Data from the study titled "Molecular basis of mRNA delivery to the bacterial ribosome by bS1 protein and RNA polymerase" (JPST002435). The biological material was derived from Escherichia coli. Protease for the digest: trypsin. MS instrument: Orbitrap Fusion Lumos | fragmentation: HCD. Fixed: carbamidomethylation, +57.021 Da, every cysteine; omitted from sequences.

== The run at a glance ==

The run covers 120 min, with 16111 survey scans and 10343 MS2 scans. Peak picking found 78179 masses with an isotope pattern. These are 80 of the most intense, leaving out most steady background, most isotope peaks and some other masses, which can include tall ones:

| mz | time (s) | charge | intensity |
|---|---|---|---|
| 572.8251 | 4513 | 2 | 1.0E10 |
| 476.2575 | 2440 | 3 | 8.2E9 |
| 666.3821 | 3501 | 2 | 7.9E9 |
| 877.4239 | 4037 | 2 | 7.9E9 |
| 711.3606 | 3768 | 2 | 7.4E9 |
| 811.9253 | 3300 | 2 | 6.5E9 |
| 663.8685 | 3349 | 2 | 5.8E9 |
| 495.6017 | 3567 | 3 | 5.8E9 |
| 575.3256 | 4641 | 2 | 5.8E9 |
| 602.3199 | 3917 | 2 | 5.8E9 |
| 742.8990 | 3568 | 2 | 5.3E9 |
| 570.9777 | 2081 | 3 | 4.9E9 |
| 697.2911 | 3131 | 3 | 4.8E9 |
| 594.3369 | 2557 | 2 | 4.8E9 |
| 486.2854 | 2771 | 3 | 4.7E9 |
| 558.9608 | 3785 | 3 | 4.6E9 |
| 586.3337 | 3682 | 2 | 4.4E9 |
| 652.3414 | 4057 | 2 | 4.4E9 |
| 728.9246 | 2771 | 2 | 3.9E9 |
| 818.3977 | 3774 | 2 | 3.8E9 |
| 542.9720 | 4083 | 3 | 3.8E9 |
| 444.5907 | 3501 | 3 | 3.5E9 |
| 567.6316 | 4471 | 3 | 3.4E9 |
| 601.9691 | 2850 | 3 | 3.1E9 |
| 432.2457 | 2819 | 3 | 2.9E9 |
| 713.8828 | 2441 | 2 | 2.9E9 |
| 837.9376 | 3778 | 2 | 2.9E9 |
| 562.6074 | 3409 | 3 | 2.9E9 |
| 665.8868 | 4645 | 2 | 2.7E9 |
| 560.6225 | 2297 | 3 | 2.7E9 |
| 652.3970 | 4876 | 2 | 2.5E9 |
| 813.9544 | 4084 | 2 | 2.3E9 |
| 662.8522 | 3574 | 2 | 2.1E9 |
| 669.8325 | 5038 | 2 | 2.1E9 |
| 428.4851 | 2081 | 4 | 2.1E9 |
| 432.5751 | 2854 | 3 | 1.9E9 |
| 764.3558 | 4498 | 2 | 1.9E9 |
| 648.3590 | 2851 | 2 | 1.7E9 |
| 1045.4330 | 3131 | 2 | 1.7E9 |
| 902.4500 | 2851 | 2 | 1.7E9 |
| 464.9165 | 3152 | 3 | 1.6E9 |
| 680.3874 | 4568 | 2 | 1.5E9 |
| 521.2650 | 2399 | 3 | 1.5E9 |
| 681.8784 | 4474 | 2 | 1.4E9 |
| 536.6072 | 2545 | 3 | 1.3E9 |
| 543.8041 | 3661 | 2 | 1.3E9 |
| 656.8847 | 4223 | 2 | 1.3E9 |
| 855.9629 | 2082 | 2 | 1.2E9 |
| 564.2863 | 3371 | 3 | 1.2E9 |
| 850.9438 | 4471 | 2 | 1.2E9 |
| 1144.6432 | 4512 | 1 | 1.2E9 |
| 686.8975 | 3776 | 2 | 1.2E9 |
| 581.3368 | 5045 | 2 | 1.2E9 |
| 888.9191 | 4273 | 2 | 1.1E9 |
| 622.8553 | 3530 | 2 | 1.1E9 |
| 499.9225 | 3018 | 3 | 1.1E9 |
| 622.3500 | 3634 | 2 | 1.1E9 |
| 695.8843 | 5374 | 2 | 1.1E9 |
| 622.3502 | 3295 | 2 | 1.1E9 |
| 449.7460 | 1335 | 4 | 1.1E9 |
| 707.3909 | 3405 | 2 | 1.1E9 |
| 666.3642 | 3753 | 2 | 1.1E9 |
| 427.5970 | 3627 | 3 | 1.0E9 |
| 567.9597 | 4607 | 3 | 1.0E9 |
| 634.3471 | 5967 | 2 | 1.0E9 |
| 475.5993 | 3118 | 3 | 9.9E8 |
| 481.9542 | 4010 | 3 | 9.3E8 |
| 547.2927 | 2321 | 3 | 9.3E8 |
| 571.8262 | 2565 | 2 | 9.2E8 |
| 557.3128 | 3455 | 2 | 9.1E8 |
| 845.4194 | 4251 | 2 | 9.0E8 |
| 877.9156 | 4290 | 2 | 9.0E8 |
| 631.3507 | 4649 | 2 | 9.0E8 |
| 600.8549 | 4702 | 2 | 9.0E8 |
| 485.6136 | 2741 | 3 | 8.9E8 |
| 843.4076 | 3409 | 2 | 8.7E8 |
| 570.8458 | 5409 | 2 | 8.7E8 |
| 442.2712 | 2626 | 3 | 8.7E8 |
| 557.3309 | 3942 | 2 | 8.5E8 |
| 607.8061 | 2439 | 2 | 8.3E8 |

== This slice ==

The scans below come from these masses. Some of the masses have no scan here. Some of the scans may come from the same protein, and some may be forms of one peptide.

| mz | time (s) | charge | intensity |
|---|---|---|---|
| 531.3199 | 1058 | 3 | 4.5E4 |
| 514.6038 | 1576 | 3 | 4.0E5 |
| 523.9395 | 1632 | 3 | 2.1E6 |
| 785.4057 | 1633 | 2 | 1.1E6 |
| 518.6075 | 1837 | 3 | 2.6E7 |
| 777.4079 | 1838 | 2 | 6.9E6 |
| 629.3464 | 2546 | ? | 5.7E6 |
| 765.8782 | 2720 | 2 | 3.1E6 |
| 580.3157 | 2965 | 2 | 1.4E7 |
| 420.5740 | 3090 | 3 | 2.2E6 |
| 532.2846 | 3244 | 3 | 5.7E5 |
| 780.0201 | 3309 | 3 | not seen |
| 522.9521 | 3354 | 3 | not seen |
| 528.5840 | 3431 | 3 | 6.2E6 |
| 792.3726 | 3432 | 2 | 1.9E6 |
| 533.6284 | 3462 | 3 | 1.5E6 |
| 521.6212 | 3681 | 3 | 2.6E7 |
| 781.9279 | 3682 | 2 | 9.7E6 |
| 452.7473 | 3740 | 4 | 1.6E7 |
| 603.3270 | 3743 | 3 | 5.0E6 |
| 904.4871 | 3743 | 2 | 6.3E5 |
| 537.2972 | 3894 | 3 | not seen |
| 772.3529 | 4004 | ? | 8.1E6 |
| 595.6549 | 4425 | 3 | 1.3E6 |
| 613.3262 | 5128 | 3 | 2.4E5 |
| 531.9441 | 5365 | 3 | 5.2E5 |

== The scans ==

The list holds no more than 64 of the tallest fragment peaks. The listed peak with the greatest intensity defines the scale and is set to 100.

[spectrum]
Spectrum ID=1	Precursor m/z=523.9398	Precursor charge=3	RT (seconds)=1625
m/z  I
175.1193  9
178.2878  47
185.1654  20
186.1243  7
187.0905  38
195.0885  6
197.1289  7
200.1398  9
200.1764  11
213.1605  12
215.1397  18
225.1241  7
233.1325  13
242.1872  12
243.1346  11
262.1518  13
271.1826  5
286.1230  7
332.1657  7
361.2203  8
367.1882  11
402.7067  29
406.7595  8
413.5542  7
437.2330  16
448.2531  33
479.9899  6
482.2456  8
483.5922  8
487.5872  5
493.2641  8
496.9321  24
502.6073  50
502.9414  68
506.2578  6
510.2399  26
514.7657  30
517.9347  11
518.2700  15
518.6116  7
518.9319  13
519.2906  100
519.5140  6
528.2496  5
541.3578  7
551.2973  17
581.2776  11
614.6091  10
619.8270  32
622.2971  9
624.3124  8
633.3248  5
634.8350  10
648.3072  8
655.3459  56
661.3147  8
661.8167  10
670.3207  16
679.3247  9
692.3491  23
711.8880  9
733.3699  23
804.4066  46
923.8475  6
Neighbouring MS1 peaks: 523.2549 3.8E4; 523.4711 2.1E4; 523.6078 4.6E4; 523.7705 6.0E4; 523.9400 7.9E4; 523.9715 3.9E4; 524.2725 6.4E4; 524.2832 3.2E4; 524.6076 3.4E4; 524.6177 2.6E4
Best match: M[+15.9949]LAHCEAVTPIRR - 99%
Explained peaks:
502.94 precursor-CH4SO 3+ isotope
655.35 y11 2+
502.61 precursor-CH4SO 3+
619.83 y10 2+
551.30 y9 2+
437.23 y11 3+
518.27 precursor-NH3 3+
233.13 a2
517.93 precursor-H2O 3+
175.12 y1
711.89 y12 2+
406.76 y7 2+
413.55 y10 3+
332.17 b3
197.13 b2-CH4SO
541.36 y4
271.18 y4 2+

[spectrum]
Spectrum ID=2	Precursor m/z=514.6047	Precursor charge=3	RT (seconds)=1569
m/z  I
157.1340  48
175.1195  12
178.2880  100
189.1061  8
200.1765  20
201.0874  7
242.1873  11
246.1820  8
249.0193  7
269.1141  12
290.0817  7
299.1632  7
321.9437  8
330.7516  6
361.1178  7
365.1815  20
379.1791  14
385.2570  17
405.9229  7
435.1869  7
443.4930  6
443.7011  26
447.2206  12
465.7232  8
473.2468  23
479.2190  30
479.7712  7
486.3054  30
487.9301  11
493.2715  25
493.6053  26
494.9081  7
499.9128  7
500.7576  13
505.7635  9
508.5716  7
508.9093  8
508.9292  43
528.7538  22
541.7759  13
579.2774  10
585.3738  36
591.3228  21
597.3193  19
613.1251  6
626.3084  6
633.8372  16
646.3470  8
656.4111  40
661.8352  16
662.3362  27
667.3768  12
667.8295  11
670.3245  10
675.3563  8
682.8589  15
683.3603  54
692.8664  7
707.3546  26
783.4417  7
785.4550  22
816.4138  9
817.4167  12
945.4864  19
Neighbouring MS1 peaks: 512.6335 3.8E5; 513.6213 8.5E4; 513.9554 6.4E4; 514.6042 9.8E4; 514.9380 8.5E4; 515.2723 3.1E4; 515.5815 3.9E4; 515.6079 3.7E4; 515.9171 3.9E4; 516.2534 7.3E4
Best match: KM[+15.9949]LAHCEAVTPIR - 99%
Explained peaks:
508.93 precursor-NH3 3+
656.41 y6
585.37 y5
479.22 b8 2+
486.31 y4
443.70 b7 2+
493.61 precursor-CH4SO 3+ isotope
707.35 y12 2+
493.27 precursor-CH4SO 3+
473.25 y8 2+
785.46 y7
528.75 b9 2+
597.32 b5
945.49 y8
385.26 y3
633.84 y11 2+
379.18 b6 2+
541.78 y9 2+
175.12 y1
579.28 b10 2+
675.36 y12-CH4SO 2+
299.16 b5 2+
361.12 internal CEA
435.19 b7-NH3 2+

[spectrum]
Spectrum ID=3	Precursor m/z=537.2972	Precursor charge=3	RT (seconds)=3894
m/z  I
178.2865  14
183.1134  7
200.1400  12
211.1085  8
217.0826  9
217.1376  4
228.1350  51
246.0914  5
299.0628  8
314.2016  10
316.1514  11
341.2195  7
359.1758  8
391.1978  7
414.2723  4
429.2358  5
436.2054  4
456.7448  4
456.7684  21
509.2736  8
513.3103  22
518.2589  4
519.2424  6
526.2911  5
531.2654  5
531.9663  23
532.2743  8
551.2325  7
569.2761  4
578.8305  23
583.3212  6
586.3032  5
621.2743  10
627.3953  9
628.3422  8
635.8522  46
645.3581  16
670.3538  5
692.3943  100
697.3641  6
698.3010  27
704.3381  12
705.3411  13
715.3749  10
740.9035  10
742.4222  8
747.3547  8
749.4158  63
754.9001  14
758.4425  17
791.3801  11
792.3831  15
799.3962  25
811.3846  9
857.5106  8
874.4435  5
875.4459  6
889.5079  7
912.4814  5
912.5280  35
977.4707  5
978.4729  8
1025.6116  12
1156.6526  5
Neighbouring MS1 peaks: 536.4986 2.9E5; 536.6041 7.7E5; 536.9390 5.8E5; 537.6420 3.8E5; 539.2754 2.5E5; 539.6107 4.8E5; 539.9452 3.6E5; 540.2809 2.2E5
Best match: unknown

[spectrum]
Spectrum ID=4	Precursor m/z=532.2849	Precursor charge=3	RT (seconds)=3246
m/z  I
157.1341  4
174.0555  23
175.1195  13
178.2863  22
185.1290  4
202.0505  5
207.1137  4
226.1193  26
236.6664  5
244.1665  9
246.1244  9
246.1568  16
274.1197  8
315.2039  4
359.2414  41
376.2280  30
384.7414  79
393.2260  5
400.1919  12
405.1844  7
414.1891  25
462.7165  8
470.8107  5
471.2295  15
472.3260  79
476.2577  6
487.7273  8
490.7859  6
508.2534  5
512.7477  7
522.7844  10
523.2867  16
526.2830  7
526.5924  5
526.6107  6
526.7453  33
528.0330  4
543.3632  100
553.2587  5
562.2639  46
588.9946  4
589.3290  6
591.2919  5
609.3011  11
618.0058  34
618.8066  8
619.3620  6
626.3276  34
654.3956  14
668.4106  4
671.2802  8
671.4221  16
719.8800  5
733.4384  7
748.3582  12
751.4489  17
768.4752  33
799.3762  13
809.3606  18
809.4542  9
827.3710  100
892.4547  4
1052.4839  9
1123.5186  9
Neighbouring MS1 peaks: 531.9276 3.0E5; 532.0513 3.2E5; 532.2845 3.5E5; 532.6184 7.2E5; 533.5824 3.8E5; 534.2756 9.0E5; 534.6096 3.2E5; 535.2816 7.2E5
Best match: GVVHDTW[+31.9898]PQALIAR - 90%
Explained peaks:
543.36 y5
827.37 b7
472.33 y4
384.74 y7 2+
562.26 b10 2+
359.24 y3
526.75 b9 2+
768.48 y7
376.23 y7-NH3 2+
226.12 internal PQ
414.19 b7 2+
809.36 b7-H2O
751.45 y7-NH3
671.42 y6
246.16 y2
654.40 y6-NH3
799.38 a7
175.12 y1
609.30 b6
1123.52 b10
1052.48 b9
618.81 b11 2+
462.72 b8 2+
526.28 precursor-H2O 3+
405.18 b7-H2O 2+
526.61 precursor-NH3 3+
508.25 b5
719.88 y12 2+
591.29 b6-H2O
393.23 b4
236.67 y4 2+
553.26 b10-H2O 2+
157.13 internal AL-CO
185.13 internal AL

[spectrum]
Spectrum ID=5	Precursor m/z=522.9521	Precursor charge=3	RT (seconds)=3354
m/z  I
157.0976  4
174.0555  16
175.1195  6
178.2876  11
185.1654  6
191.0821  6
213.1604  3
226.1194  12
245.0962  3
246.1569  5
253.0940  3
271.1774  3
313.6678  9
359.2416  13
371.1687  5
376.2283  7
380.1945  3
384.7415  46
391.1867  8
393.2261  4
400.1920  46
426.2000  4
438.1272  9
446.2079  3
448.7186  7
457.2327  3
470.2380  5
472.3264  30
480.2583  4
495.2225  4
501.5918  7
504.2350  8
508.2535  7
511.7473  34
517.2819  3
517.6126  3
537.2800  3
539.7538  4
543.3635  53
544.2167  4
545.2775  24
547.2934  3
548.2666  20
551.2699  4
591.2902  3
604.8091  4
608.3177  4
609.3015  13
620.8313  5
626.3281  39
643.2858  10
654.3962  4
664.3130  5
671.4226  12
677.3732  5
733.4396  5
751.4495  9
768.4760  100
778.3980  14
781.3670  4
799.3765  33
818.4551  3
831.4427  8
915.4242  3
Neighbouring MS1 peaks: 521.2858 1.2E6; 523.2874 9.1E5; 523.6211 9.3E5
Compared with scan 4, this peptide measures about 28.00 Da lighter. Recurring here: scan 4's y1, y2, y3, y4, y5, y6, y7 and y7 2+. Shifted by that mass, divided by the ion's charge: scan 4's b7 to 799.38, b7 2+ to 400.19, b8 2+ to 448.72, b10 2+ to 548.27, b11 2+ to 604.81.
Best match: GVVHDTW[+3.9949]PQALIAR - 90%
Explained peaks:
768.48 y7
543.36 y5
384.74 y7 2+
400.19 b7 2+
799.38 b7
472.33 y4
548.27 b10 2+
609.30 b6
359.24 y3
226.12 internal PQ
671.42 y6
751.45 y7-NH3
391.19 b7-H2O 2+
504.24 b9-NH3 2+
448.72 b8 2+
376.23 y7-NH3 2+
508.25 b5
175.12 y1
246.16 y2
539.75 b10-NH3 2+
393.23 b4
480.26 a5
157.10 b2
604.81 b11 2+
781.37 b7-H2O
654.40 y6-NH3
544.22 internal HDTW[+3.9949]
253.09 internal HD
517.61 precursor-NH3 3+ isotope
591.29 b6-H2O
517.28 precursor-NH3 3+

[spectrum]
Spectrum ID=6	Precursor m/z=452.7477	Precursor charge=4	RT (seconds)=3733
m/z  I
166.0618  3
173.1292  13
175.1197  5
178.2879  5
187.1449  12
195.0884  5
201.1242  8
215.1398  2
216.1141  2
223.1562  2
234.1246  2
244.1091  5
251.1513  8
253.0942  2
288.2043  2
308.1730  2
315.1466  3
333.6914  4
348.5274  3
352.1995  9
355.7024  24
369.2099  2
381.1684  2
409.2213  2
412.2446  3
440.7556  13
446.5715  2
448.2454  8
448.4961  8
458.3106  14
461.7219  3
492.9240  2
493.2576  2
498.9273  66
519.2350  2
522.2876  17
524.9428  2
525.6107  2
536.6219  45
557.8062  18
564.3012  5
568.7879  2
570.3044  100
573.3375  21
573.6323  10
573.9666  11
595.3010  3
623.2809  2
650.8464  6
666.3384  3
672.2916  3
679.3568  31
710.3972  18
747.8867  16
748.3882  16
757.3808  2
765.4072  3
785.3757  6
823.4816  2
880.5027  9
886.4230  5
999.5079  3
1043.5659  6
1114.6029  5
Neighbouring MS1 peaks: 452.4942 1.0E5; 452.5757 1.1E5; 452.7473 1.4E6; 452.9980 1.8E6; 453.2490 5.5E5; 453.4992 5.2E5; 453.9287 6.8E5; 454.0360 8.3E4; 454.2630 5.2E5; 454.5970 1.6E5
Best match: VTIHGWAYGIHDGLLR - 99%
Explained peaks:
570.30 y15 3+
498.93 y13 3+
536.62 y14 3+
679.36 y12 2+
355.70 y6 2+
573.34 y5
557.81 y10 2+
710.40 y6
522.29 y9 2+
748.39 y13 2+ isotope
747.89 y13 2+
458.31 y4
173.13 a2
440.76 y8 2+
187.14 internal TI-CO
880.50 y8
352.20 internal TIH
201.12 b2
251.15 internal IH
448.50 precursor-H2O 4+ isotope
448.25 precursor-H2O 4+
650.85 y11 2+
1043.57 y9
1114.60 y10
244.11 internal GW
195.09 internal HG
175.12 y1
315.15 internal GWA
765.41 b7
348.53 y9 3+
412.24 y7 2+
823.48 y7
215.14 internal TI
223.16 internal IH-CO
216.11 internal GW-CO
381.17 internal HGW
409.22 internal TIHG
308.17 internal IHG
253.09 internal HD
288.20 y2

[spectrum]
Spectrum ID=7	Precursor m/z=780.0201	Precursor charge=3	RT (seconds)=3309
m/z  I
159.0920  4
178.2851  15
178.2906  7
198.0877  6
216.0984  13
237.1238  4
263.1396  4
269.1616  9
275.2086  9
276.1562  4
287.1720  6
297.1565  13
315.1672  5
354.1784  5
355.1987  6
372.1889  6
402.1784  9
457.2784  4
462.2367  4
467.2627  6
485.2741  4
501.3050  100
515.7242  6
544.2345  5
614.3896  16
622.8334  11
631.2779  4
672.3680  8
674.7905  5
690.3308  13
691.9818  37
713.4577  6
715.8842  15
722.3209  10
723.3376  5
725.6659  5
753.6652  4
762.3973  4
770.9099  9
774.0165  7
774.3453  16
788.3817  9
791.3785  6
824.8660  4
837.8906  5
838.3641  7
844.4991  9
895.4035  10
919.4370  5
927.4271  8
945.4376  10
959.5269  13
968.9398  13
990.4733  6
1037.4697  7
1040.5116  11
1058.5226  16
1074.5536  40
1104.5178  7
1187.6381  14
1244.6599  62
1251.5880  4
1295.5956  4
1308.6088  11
Best match: YTHFDAGTHGFNAQTPMWEK - 99%
Explained peaks:
691.98 y18 3+
774.35 b14 2+
968.94 y17 2+
690.33 y5
1308.61 y11
895.40 y16 2+
402.18 b3
1104.52 y9
1037.47 y18 2+
774.02 precursor-H2O 3+
990.47 y8
791.38 y6
515.72 b9 2+
837.89 y15 2+
544.23 b10 2+
723.34 y12 2+
725.67 y19 3+
674.79 b12 2+
919.44 y7
237.12 a2
824.87 b15 2+
159.09 W immonium
276.16 y2
1251.59 y10
462.24 y3

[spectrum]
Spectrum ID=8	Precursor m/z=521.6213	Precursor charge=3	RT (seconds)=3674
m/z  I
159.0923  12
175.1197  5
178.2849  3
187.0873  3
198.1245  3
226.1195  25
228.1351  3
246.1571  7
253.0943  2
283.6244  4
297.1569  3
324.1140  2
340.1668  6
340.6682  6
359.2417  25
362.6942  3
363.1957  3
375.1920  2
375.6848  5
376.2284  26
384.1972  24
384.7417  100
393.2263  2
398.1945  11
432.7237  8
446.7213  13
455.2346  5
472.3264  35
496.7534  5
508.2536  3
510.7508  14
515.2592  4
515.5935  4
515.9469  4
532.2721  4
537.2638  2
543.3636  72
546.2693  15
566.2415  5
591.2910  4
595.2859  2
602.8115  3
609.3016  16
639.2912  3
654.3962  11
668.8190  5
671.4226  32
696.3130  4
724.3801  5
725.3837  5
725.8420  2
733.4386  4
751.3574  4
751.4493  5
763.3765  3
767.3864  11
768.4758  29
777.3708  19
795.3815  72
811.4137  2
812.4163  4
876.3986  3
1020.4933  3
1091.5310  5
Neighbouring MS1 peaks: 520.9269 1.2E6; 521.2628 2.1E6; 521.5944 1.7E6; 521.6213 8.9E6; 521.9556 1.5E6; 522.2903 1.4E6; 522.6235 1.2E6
Relative to scan 5, the neutral mass is about 3.99 Da lighter. Shared peaks include scan 5's y1, y2, y3, y4, y5, y6, y7 and y7 2+. Shifted by that mass, divided by the ion's charge: that scan's b7 to 795.38, b7 2+ to 398.19, b8 2+ to 446.72, b10 2+ to 546.27, b11 2+ to 602.81.
Best match: GVVHDTWPQALIAR - 99%
Explained peaks:
384.74 y7 2+
543.36 y5
795.38 b7
472.33 y4
671.42 y6
768.48 y7
376.23 y7-NH3 2+
359.24 y3
226.12 internal PQ
777.37 b7-H2O
609.30 b6
546.27 b10 2+
510.75 b9 2+
446.72 b8 2+
159.09 W immonium
654.40 y6-NH3
398.19 b7 2+
767.39 a7
246.16 y2
751.45 y7-NH3
175.12 y1
1091.53 b10
591.29 b6-H2O
515.95 precursor-NH3 3+
602.81 b11 2+
297.16 internal PQA
508.25 b5
198.12 internal PQ-CO
1020.49 b9
393.23 b4
253.09 internal HD
537.26 b10-H2O 2+

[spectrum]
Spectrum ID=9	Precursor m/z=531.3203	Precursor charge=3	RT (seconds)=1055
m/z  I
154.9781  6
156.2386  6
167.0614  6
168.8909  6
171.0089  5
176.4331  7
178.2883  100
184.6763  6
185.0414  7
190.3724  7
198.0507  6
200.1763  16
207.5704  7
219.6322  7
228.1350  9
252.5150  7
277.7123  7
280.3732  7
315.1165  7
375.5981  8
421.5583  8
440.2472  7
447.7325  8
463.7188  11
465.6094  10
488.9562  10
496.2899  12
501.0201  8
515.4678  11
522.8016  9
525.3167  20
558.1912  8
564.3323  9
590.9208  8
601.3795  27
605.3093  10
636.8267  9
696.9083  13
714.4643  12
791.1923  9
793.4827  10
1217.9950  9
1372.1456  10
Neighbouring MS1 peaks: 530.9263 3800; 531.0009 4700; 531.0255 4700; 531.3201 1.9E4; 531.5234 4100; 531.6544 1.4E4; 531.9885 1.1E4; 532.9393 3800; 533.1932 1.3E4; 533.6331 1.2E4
Best match: KAHKPGSATIALNKR - 90%
Explained peaks:
601.38 y5
525.32 precursor-H2O 3+
696.91 y13 2+
496.29 b10 2+
714.46 y6
522.80 b11-H2O 2+
564.33 y11 2+

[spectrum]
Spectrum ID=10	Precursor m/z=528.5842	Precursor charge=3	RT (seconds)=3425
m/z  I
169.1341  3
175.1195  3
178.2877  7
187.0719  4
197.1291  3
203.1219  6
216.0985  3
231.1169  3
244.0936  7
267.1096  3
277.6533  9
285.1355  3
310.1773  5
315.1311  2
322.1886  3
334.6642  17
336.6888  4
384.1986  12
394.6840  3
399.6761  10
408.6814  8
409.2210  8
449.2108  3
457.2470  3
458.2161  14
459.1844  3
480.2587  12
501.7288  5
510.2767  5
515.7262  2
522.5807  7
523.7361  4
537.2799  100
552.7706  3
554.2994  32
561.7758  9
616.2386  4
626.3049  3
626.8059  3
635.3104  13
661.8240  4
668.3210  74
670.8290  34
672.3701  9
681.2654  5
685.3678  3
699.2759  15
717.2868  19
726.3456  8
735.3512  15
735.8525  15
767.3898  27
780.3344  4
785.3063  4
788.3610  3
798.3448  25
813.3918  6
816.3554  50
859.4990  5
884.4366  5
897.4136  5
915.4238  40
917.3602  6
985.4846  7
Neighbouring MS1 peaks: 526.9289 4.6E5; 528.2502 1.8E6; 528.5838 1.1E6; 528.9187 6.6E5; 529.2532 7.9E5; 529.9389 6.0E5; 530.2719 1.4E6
Best match: GGEAFHTGCIPFYK - 99%
Explained peaks:
670.83 y11 2+
554.30 y4
735.85 y12 2+ isotope
735.35 y12 2+
635.31 y10 2+
277.65 y4 2+
561.78 y9 2+
726.35 y12-H2O 2+
985.48 y8
522.58 precursor-H2O 3+
244.09 b3
917.36 b9
310.18 y2
884.44 y7
661.82 y11-H2O 2+
626.81 y10-H2O 2+ isotope
626.30 y10-H2O 2+
552.77 y9-H2O 2+
216.10 a3
459.18 b9 2+
457.25 y3
315.13 b4
515.73 b10 2+
Probable co-eluting peptide: EHGYETVVMGASFR/3 at m/z 528.25, with y1 175.12, b2 267.11, y2 322.19, y3 409.22, y4 480.26, y5 537.28, b5 616.24, y6 668.32, b6 717.29, y7 767.39, b7 816.36, b8 915.42

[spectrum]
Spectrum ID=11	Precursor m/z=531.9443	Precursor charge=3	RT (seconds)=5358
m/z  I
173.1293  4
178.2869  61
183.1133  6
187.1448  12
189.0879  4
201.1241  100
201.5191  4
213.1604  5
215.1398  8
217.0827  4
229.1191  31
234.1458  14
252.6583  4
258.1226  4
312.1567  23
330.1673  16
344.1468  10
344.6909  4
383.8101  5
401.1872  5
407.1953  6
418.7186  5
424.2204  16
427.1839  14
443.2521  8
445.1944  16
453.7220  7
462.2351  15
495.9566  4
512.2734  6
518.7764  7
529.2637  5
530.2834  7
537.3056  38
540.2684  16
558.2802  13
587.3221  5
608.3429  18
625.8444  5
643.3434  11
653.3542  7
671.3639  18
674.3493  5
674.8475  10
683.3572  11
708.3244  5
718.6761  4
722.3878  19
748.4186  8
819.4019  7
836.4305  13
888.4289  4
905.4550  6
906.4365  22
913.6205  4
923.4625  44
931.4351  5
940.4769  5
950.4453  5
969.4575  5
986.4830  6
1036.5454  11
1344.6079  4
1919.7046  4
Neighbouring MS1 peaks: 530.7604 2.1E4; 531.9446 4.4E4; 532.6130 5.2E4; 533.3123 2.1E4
Best match: DIDTLISNNALW[+3.9949]SK - 90%
Explained peaks:
201.12 a2
923.46 y8
537.31 y4
229.12 b2
312.16 internal IDT-H2O
906.44 y8-NH3
722.39 y6
608.34 y5
671.36 b6
540.27 b5-H2O
424.22 y3
330.17 internal IDT
445.19 b4
462.24 y8 2+
234.15 y2
427.18 b4-H2O
558.28 b5
836.43 y7
187.14 internal TL-CO
1036.55 y9
683.36 y12 2+
674.85 y12-NH3 2+
344.15 b3
215.14 internal TL
443.25 internal IDTL
530.28 a5
819.40 y7-NH3
518.78 y9 2+
453.72 y8-NH3 2+
653.35 b6-H2O
986.48 b9
407.20 y3-NH3
905.46 y8-H2O
418.72 y7 2+
674.35 y12-H2O 2+
625.84 y11 2+
969.46 b9-NH3
189.09 internal DT-CO
217.08 internal DT

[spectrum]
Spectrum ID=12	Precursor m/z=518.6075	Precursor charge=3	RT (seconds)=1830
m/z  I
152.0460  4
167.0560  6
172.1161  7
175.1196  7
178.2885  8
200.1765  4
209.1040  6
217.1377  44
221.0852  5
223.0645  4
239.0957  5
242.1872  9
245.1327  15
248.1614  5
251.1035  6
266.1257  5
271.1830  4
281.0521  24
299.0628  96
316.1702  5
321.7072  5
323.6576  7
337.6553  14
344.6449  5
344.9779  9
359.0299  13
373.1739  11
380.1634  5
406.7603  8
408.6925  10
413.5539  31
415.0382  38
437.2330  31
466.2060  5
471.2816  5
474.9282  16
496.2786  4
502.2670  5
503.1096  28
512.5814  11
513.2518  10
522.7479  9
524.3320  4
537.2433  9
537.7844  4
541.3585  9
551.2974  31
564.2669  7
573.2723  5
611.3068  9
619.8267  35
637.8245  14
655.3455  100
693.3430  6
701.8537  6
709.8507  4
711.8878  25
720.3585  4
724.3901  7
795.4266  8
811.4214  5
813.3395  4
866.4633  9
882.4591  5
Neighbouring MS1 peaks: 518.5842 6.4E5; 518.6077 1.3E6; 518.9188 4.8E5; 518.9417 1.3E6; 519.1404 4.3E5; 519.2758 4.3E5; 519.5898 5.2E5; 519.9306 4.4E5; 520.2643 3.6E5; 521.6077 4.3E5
Relative to scan 1, this peptide measures about 16.00 Da lighter. Recurring here: scan 1's y4 2+, y7 2+, y9 2+, y10 2+, y10 3+, y11 2+, y11 3+ and y12 2+. Moved by the same mass: scan 1's b3 to 316.17.
Best match: MLAHCEAVTPIRR - 99%
Explained peaks:
655.35 y11 2+
217.14 a2
619.83 y10 2+
413.55 y10 3+
551.30 y9 2+
437.23 y11 3+
711.89 y12 2+
474.93 y12 3+
245.13 b2
541.36 y4
406.76 y7 2+
175.12 y1
471.28 y8 2+
321.71 y5 2+
316.17 b3
271.18 y4 2+
524.33 y4-NH3
813.34 b7

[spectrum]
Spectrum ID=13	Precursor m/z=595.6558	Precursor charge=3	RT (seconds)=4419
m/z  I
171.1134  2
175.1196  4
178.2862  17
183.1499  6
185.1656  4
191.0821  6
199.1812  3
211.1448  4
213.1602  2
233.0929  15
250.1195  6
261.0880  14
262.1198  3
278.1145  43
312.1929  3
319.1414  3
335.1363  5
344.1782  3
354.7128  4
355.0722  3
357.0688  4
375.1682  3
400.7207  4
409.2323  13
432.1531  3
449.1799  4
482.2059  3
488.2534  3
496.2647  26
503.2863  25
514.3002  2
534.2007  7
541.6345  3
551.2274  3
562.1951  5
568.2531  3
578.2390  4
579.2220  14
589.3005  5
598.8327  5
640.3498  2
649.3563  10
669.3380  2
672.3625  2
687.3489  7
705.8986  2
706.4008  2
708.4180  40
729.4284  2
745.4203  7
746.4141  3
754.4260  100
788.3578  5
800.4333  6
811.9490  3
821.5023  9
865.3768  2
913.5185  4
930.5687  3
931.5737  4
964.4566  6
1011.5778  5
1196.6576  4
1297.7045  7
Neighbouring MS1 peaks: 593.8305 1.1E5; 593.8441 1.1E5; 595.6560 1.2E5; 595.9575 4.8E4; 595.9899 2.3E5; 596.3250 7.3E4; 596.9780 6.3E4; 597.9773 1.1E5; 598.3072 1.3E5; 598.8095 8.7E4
Best match: YNPLTGQW[+3.9949]ILVSPHR - 90%
Explained peaks:
754.43 y13 2+
278.11 b2
708.42 y6
496.26 y4
503.29 y13 3+
261.09 b2-NH3
409.23 y3
649.36 y11 2+
821.50 y7
687.35 internal PLTGQW[+3.9949]
1297.70 y11
745.42 y13-H2O 2+
183.15 internal PL-CO
964.46 b8
250.12 a2
1011.58 y8
589.30 b5
598.83 y10 2+
175.12 y1
185.17 internal LV-CO
211.14 internal PL
354.71 y6 2+
1196.66 y10
312.19 internal PLT
488.25 b4
319.14 internal QW[+3.9949]
375.17 b3
640.35 y11-H2O 2+
706.40 y12 2+ isotope
213.16 internal LV
705.90 y12 2+

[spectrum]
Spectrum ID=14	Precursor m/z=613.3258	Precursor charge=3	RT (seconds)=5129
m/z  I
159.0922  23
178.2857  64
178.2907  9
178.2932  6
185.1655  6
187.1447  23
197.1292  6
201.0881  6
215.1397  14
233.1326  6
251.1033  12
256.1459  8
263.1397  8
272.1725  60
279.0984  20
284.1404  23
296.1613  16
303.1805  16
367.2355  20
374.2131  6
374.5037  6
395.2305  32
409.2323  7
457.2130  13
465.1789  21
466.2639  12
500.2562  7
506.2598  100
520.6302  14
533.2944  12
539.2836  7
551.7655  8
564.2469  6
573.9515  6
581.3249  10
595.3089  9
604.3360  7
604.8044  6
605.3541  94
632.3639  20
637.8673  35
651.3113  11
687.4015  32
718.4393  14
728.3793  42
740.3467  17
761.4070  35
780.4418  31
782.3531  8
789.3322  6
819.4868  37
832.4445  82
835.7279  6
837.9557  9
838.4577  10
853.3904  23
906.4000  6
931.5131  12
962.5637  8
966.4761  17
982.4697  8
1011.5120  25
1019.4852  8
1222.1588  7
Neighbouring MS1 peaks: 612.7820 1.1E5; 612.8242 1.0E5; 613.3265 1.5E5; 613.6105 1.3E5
Best match: YDWVLDNITIPVHPR - 99%
Explained peaks:
605.35 y5
272.17 y2
819.49 y7
637.87 y11 2+
687.40 y12 2+
780.44 y13 2+
159.09 W immonium
465.18 b3
279.10 b2
303.18 y5 2+
718.44 y6
520.63 y13 3+
251.10 a2
838.46 y14 2+ isotope
581.32 y10 2+
837.96 y14 2+
1019.49 b8
409.23 y3
564.25 b4
906.40 b7

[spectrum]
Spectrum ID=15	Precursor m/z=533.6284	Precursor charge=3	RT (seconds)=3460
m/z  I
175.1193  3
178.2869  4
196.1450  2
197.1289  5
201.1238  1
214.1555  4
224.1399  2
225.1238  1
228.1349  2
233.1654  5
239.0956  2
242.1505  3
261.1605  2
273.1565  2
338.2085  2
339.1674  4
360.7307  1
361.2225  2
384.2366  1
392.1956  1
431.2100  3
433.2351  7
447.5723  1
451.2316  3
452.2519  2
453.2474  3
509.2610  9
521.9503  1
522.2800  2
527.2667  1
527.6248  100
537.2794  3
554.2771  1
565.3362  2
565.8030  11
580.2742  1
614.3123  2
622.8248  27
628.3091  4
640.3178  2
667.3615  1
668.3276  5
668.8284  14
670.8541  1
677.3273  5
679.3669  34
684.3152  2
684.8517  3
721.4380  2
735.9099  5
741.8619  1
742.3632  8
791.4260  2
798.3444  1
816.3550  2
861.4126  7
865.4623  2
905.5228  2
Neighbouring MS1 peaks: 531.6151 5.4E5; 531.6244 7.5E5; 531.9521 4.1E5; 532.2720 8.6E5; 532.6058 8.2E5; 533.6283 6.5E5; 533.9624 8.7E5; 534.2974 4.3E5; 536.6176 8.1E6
Best match: QLLNLRPSPEFER - 99%
Explained peaks:
527.62 precursor-H2O 3+
679.37 y11 2+
622.82 y10 2+
565.80 y9 2+
509.26 y8 2+
861.41 y7
677.33 y5
735.91 y12 2+
214.16 a2
339.17 y5 2+
453.25 y11 3+
242.15 b2
175.12 y1
431.21 y7 2+
451.23 y3
721.44 b6-NH3
614.31 y10-NH3 2+
565.34 b5-NH3
338.21 b3-NH3
224.14 b2-H2O
361.22 b6-NH3 2+
905.52 b8-NH3
228.13 internal LN
452.25 b4-NH3
384.24 internal NLR
670.85 y11-NH3 2+
580.27 y4
360.73 b6-H2O 2+
225.12 b2-NH3

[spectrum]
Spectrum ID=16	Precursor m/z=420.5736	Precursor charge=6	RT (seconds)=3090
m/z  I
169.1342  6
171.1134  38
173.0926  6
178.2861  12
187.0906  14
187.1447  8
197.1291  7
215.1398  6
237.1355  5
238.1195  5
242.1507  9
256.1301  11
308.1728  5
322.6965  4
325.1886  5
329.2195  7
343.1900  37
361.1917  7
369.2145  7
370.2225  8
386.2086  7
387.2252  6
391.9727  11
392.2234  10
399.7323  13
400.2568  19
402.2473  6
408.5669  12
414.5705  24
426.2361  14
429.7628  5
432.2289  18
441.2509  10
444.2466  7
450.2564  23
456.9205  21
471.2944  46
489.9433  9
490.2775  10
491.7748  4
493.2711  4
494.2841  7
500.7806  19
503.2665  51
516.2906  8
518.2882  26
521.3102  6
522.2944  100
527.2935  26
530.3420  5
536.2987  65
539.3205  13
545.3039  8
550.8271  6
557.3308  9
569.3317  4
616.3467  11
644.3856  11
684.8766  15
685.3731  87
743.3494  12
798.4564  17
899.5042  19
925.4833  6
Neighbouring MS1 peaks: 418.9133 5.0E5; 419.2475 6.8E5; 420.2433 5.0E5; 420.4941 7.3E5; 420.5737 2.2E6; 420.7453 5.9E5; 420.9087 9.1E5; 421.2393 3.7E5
Best match: no confident match

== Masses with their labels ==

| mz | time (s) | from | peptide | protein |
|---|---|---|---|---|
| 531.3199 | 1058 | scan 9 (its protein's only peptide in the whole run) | KAHKPGSATIALNKR | smpB (rests on one peptide) |
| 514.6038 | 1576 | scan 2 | KM[+15.9949]LAHCEAVTPIR | fabI |
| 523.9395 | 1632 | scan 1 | M[+15.9949]LAHCEAVTPIRR | fabI |
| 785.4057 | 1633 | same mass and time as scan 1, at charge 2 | M[+15.9949]LAHCEAVTPIRR | fabI |
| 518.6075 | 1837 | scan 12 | MLAHCEAVTPIRR | fabI |
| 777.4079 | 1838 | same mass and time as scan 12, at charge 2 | MLAHCEAVTPIRR | fabI |
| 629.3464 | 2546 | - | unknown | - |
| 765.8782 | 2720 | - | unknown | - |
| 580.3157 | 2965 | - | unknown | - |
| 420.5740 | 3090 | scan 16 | unknown | - |
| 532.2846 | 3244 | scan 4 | GVVHDTW[+31.9898]PQALIAR | gatA |
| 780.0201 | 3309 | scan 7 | YTHFDAGTHGFNAQTPMWEK | yfbU |
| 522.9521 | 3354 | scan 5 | GVVHDTW[+3.9949]PQALIAR | gatA |
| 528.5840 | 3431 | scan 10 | GGEAFHTGCIPFYK | nrdA |
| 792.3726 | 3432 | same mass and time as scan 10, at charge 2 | GGEAFHTGCIPFYK | nrdA |
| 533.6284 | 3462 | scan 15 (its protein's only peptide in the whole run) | QLLNLRPSPEFER | eutB (rests on one peptide) |
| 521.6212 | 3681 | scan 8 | GVVHDTWPQALIAR | gatA |
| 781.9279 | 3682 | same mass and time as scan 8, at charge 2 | GVVHDTWPQALIAR | gatA |
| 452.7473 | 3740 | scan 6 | VTIHGWAYGIHDGLLR | can |
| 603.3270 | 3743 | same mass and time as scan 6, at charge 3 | VTIHGWAYGIHDGLLR | can |
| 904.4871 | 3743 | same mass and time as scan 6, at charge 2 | VTIHGWAYGIHDGLLR | can |
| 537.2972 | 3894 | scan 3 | unknown | - |
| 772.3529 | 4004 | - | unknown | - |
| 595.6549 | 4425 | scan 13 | YNPLTGQW[+3.9949]ILVSPHR | galT |
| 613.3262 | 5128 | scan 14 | YDWVLDNITIPVHPR | glnS |
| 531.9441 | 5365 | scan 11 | DIDTLISNNALW[+3.9949]SK | can |

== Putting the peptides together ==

- Scans 1, 2 and 12: 2 peptides of Enoyl-[acyl-carrier-protein] reductase [NADH] FabI (fabI, P0AEK5). These scans cover residues 205-218 of its 262 residues.
- Scans 6 and 11: 2 peptides of Carbonic anhydrase 2 (can, P61517). These scans cover residues 3-16 and 174-189 of its 220 residues.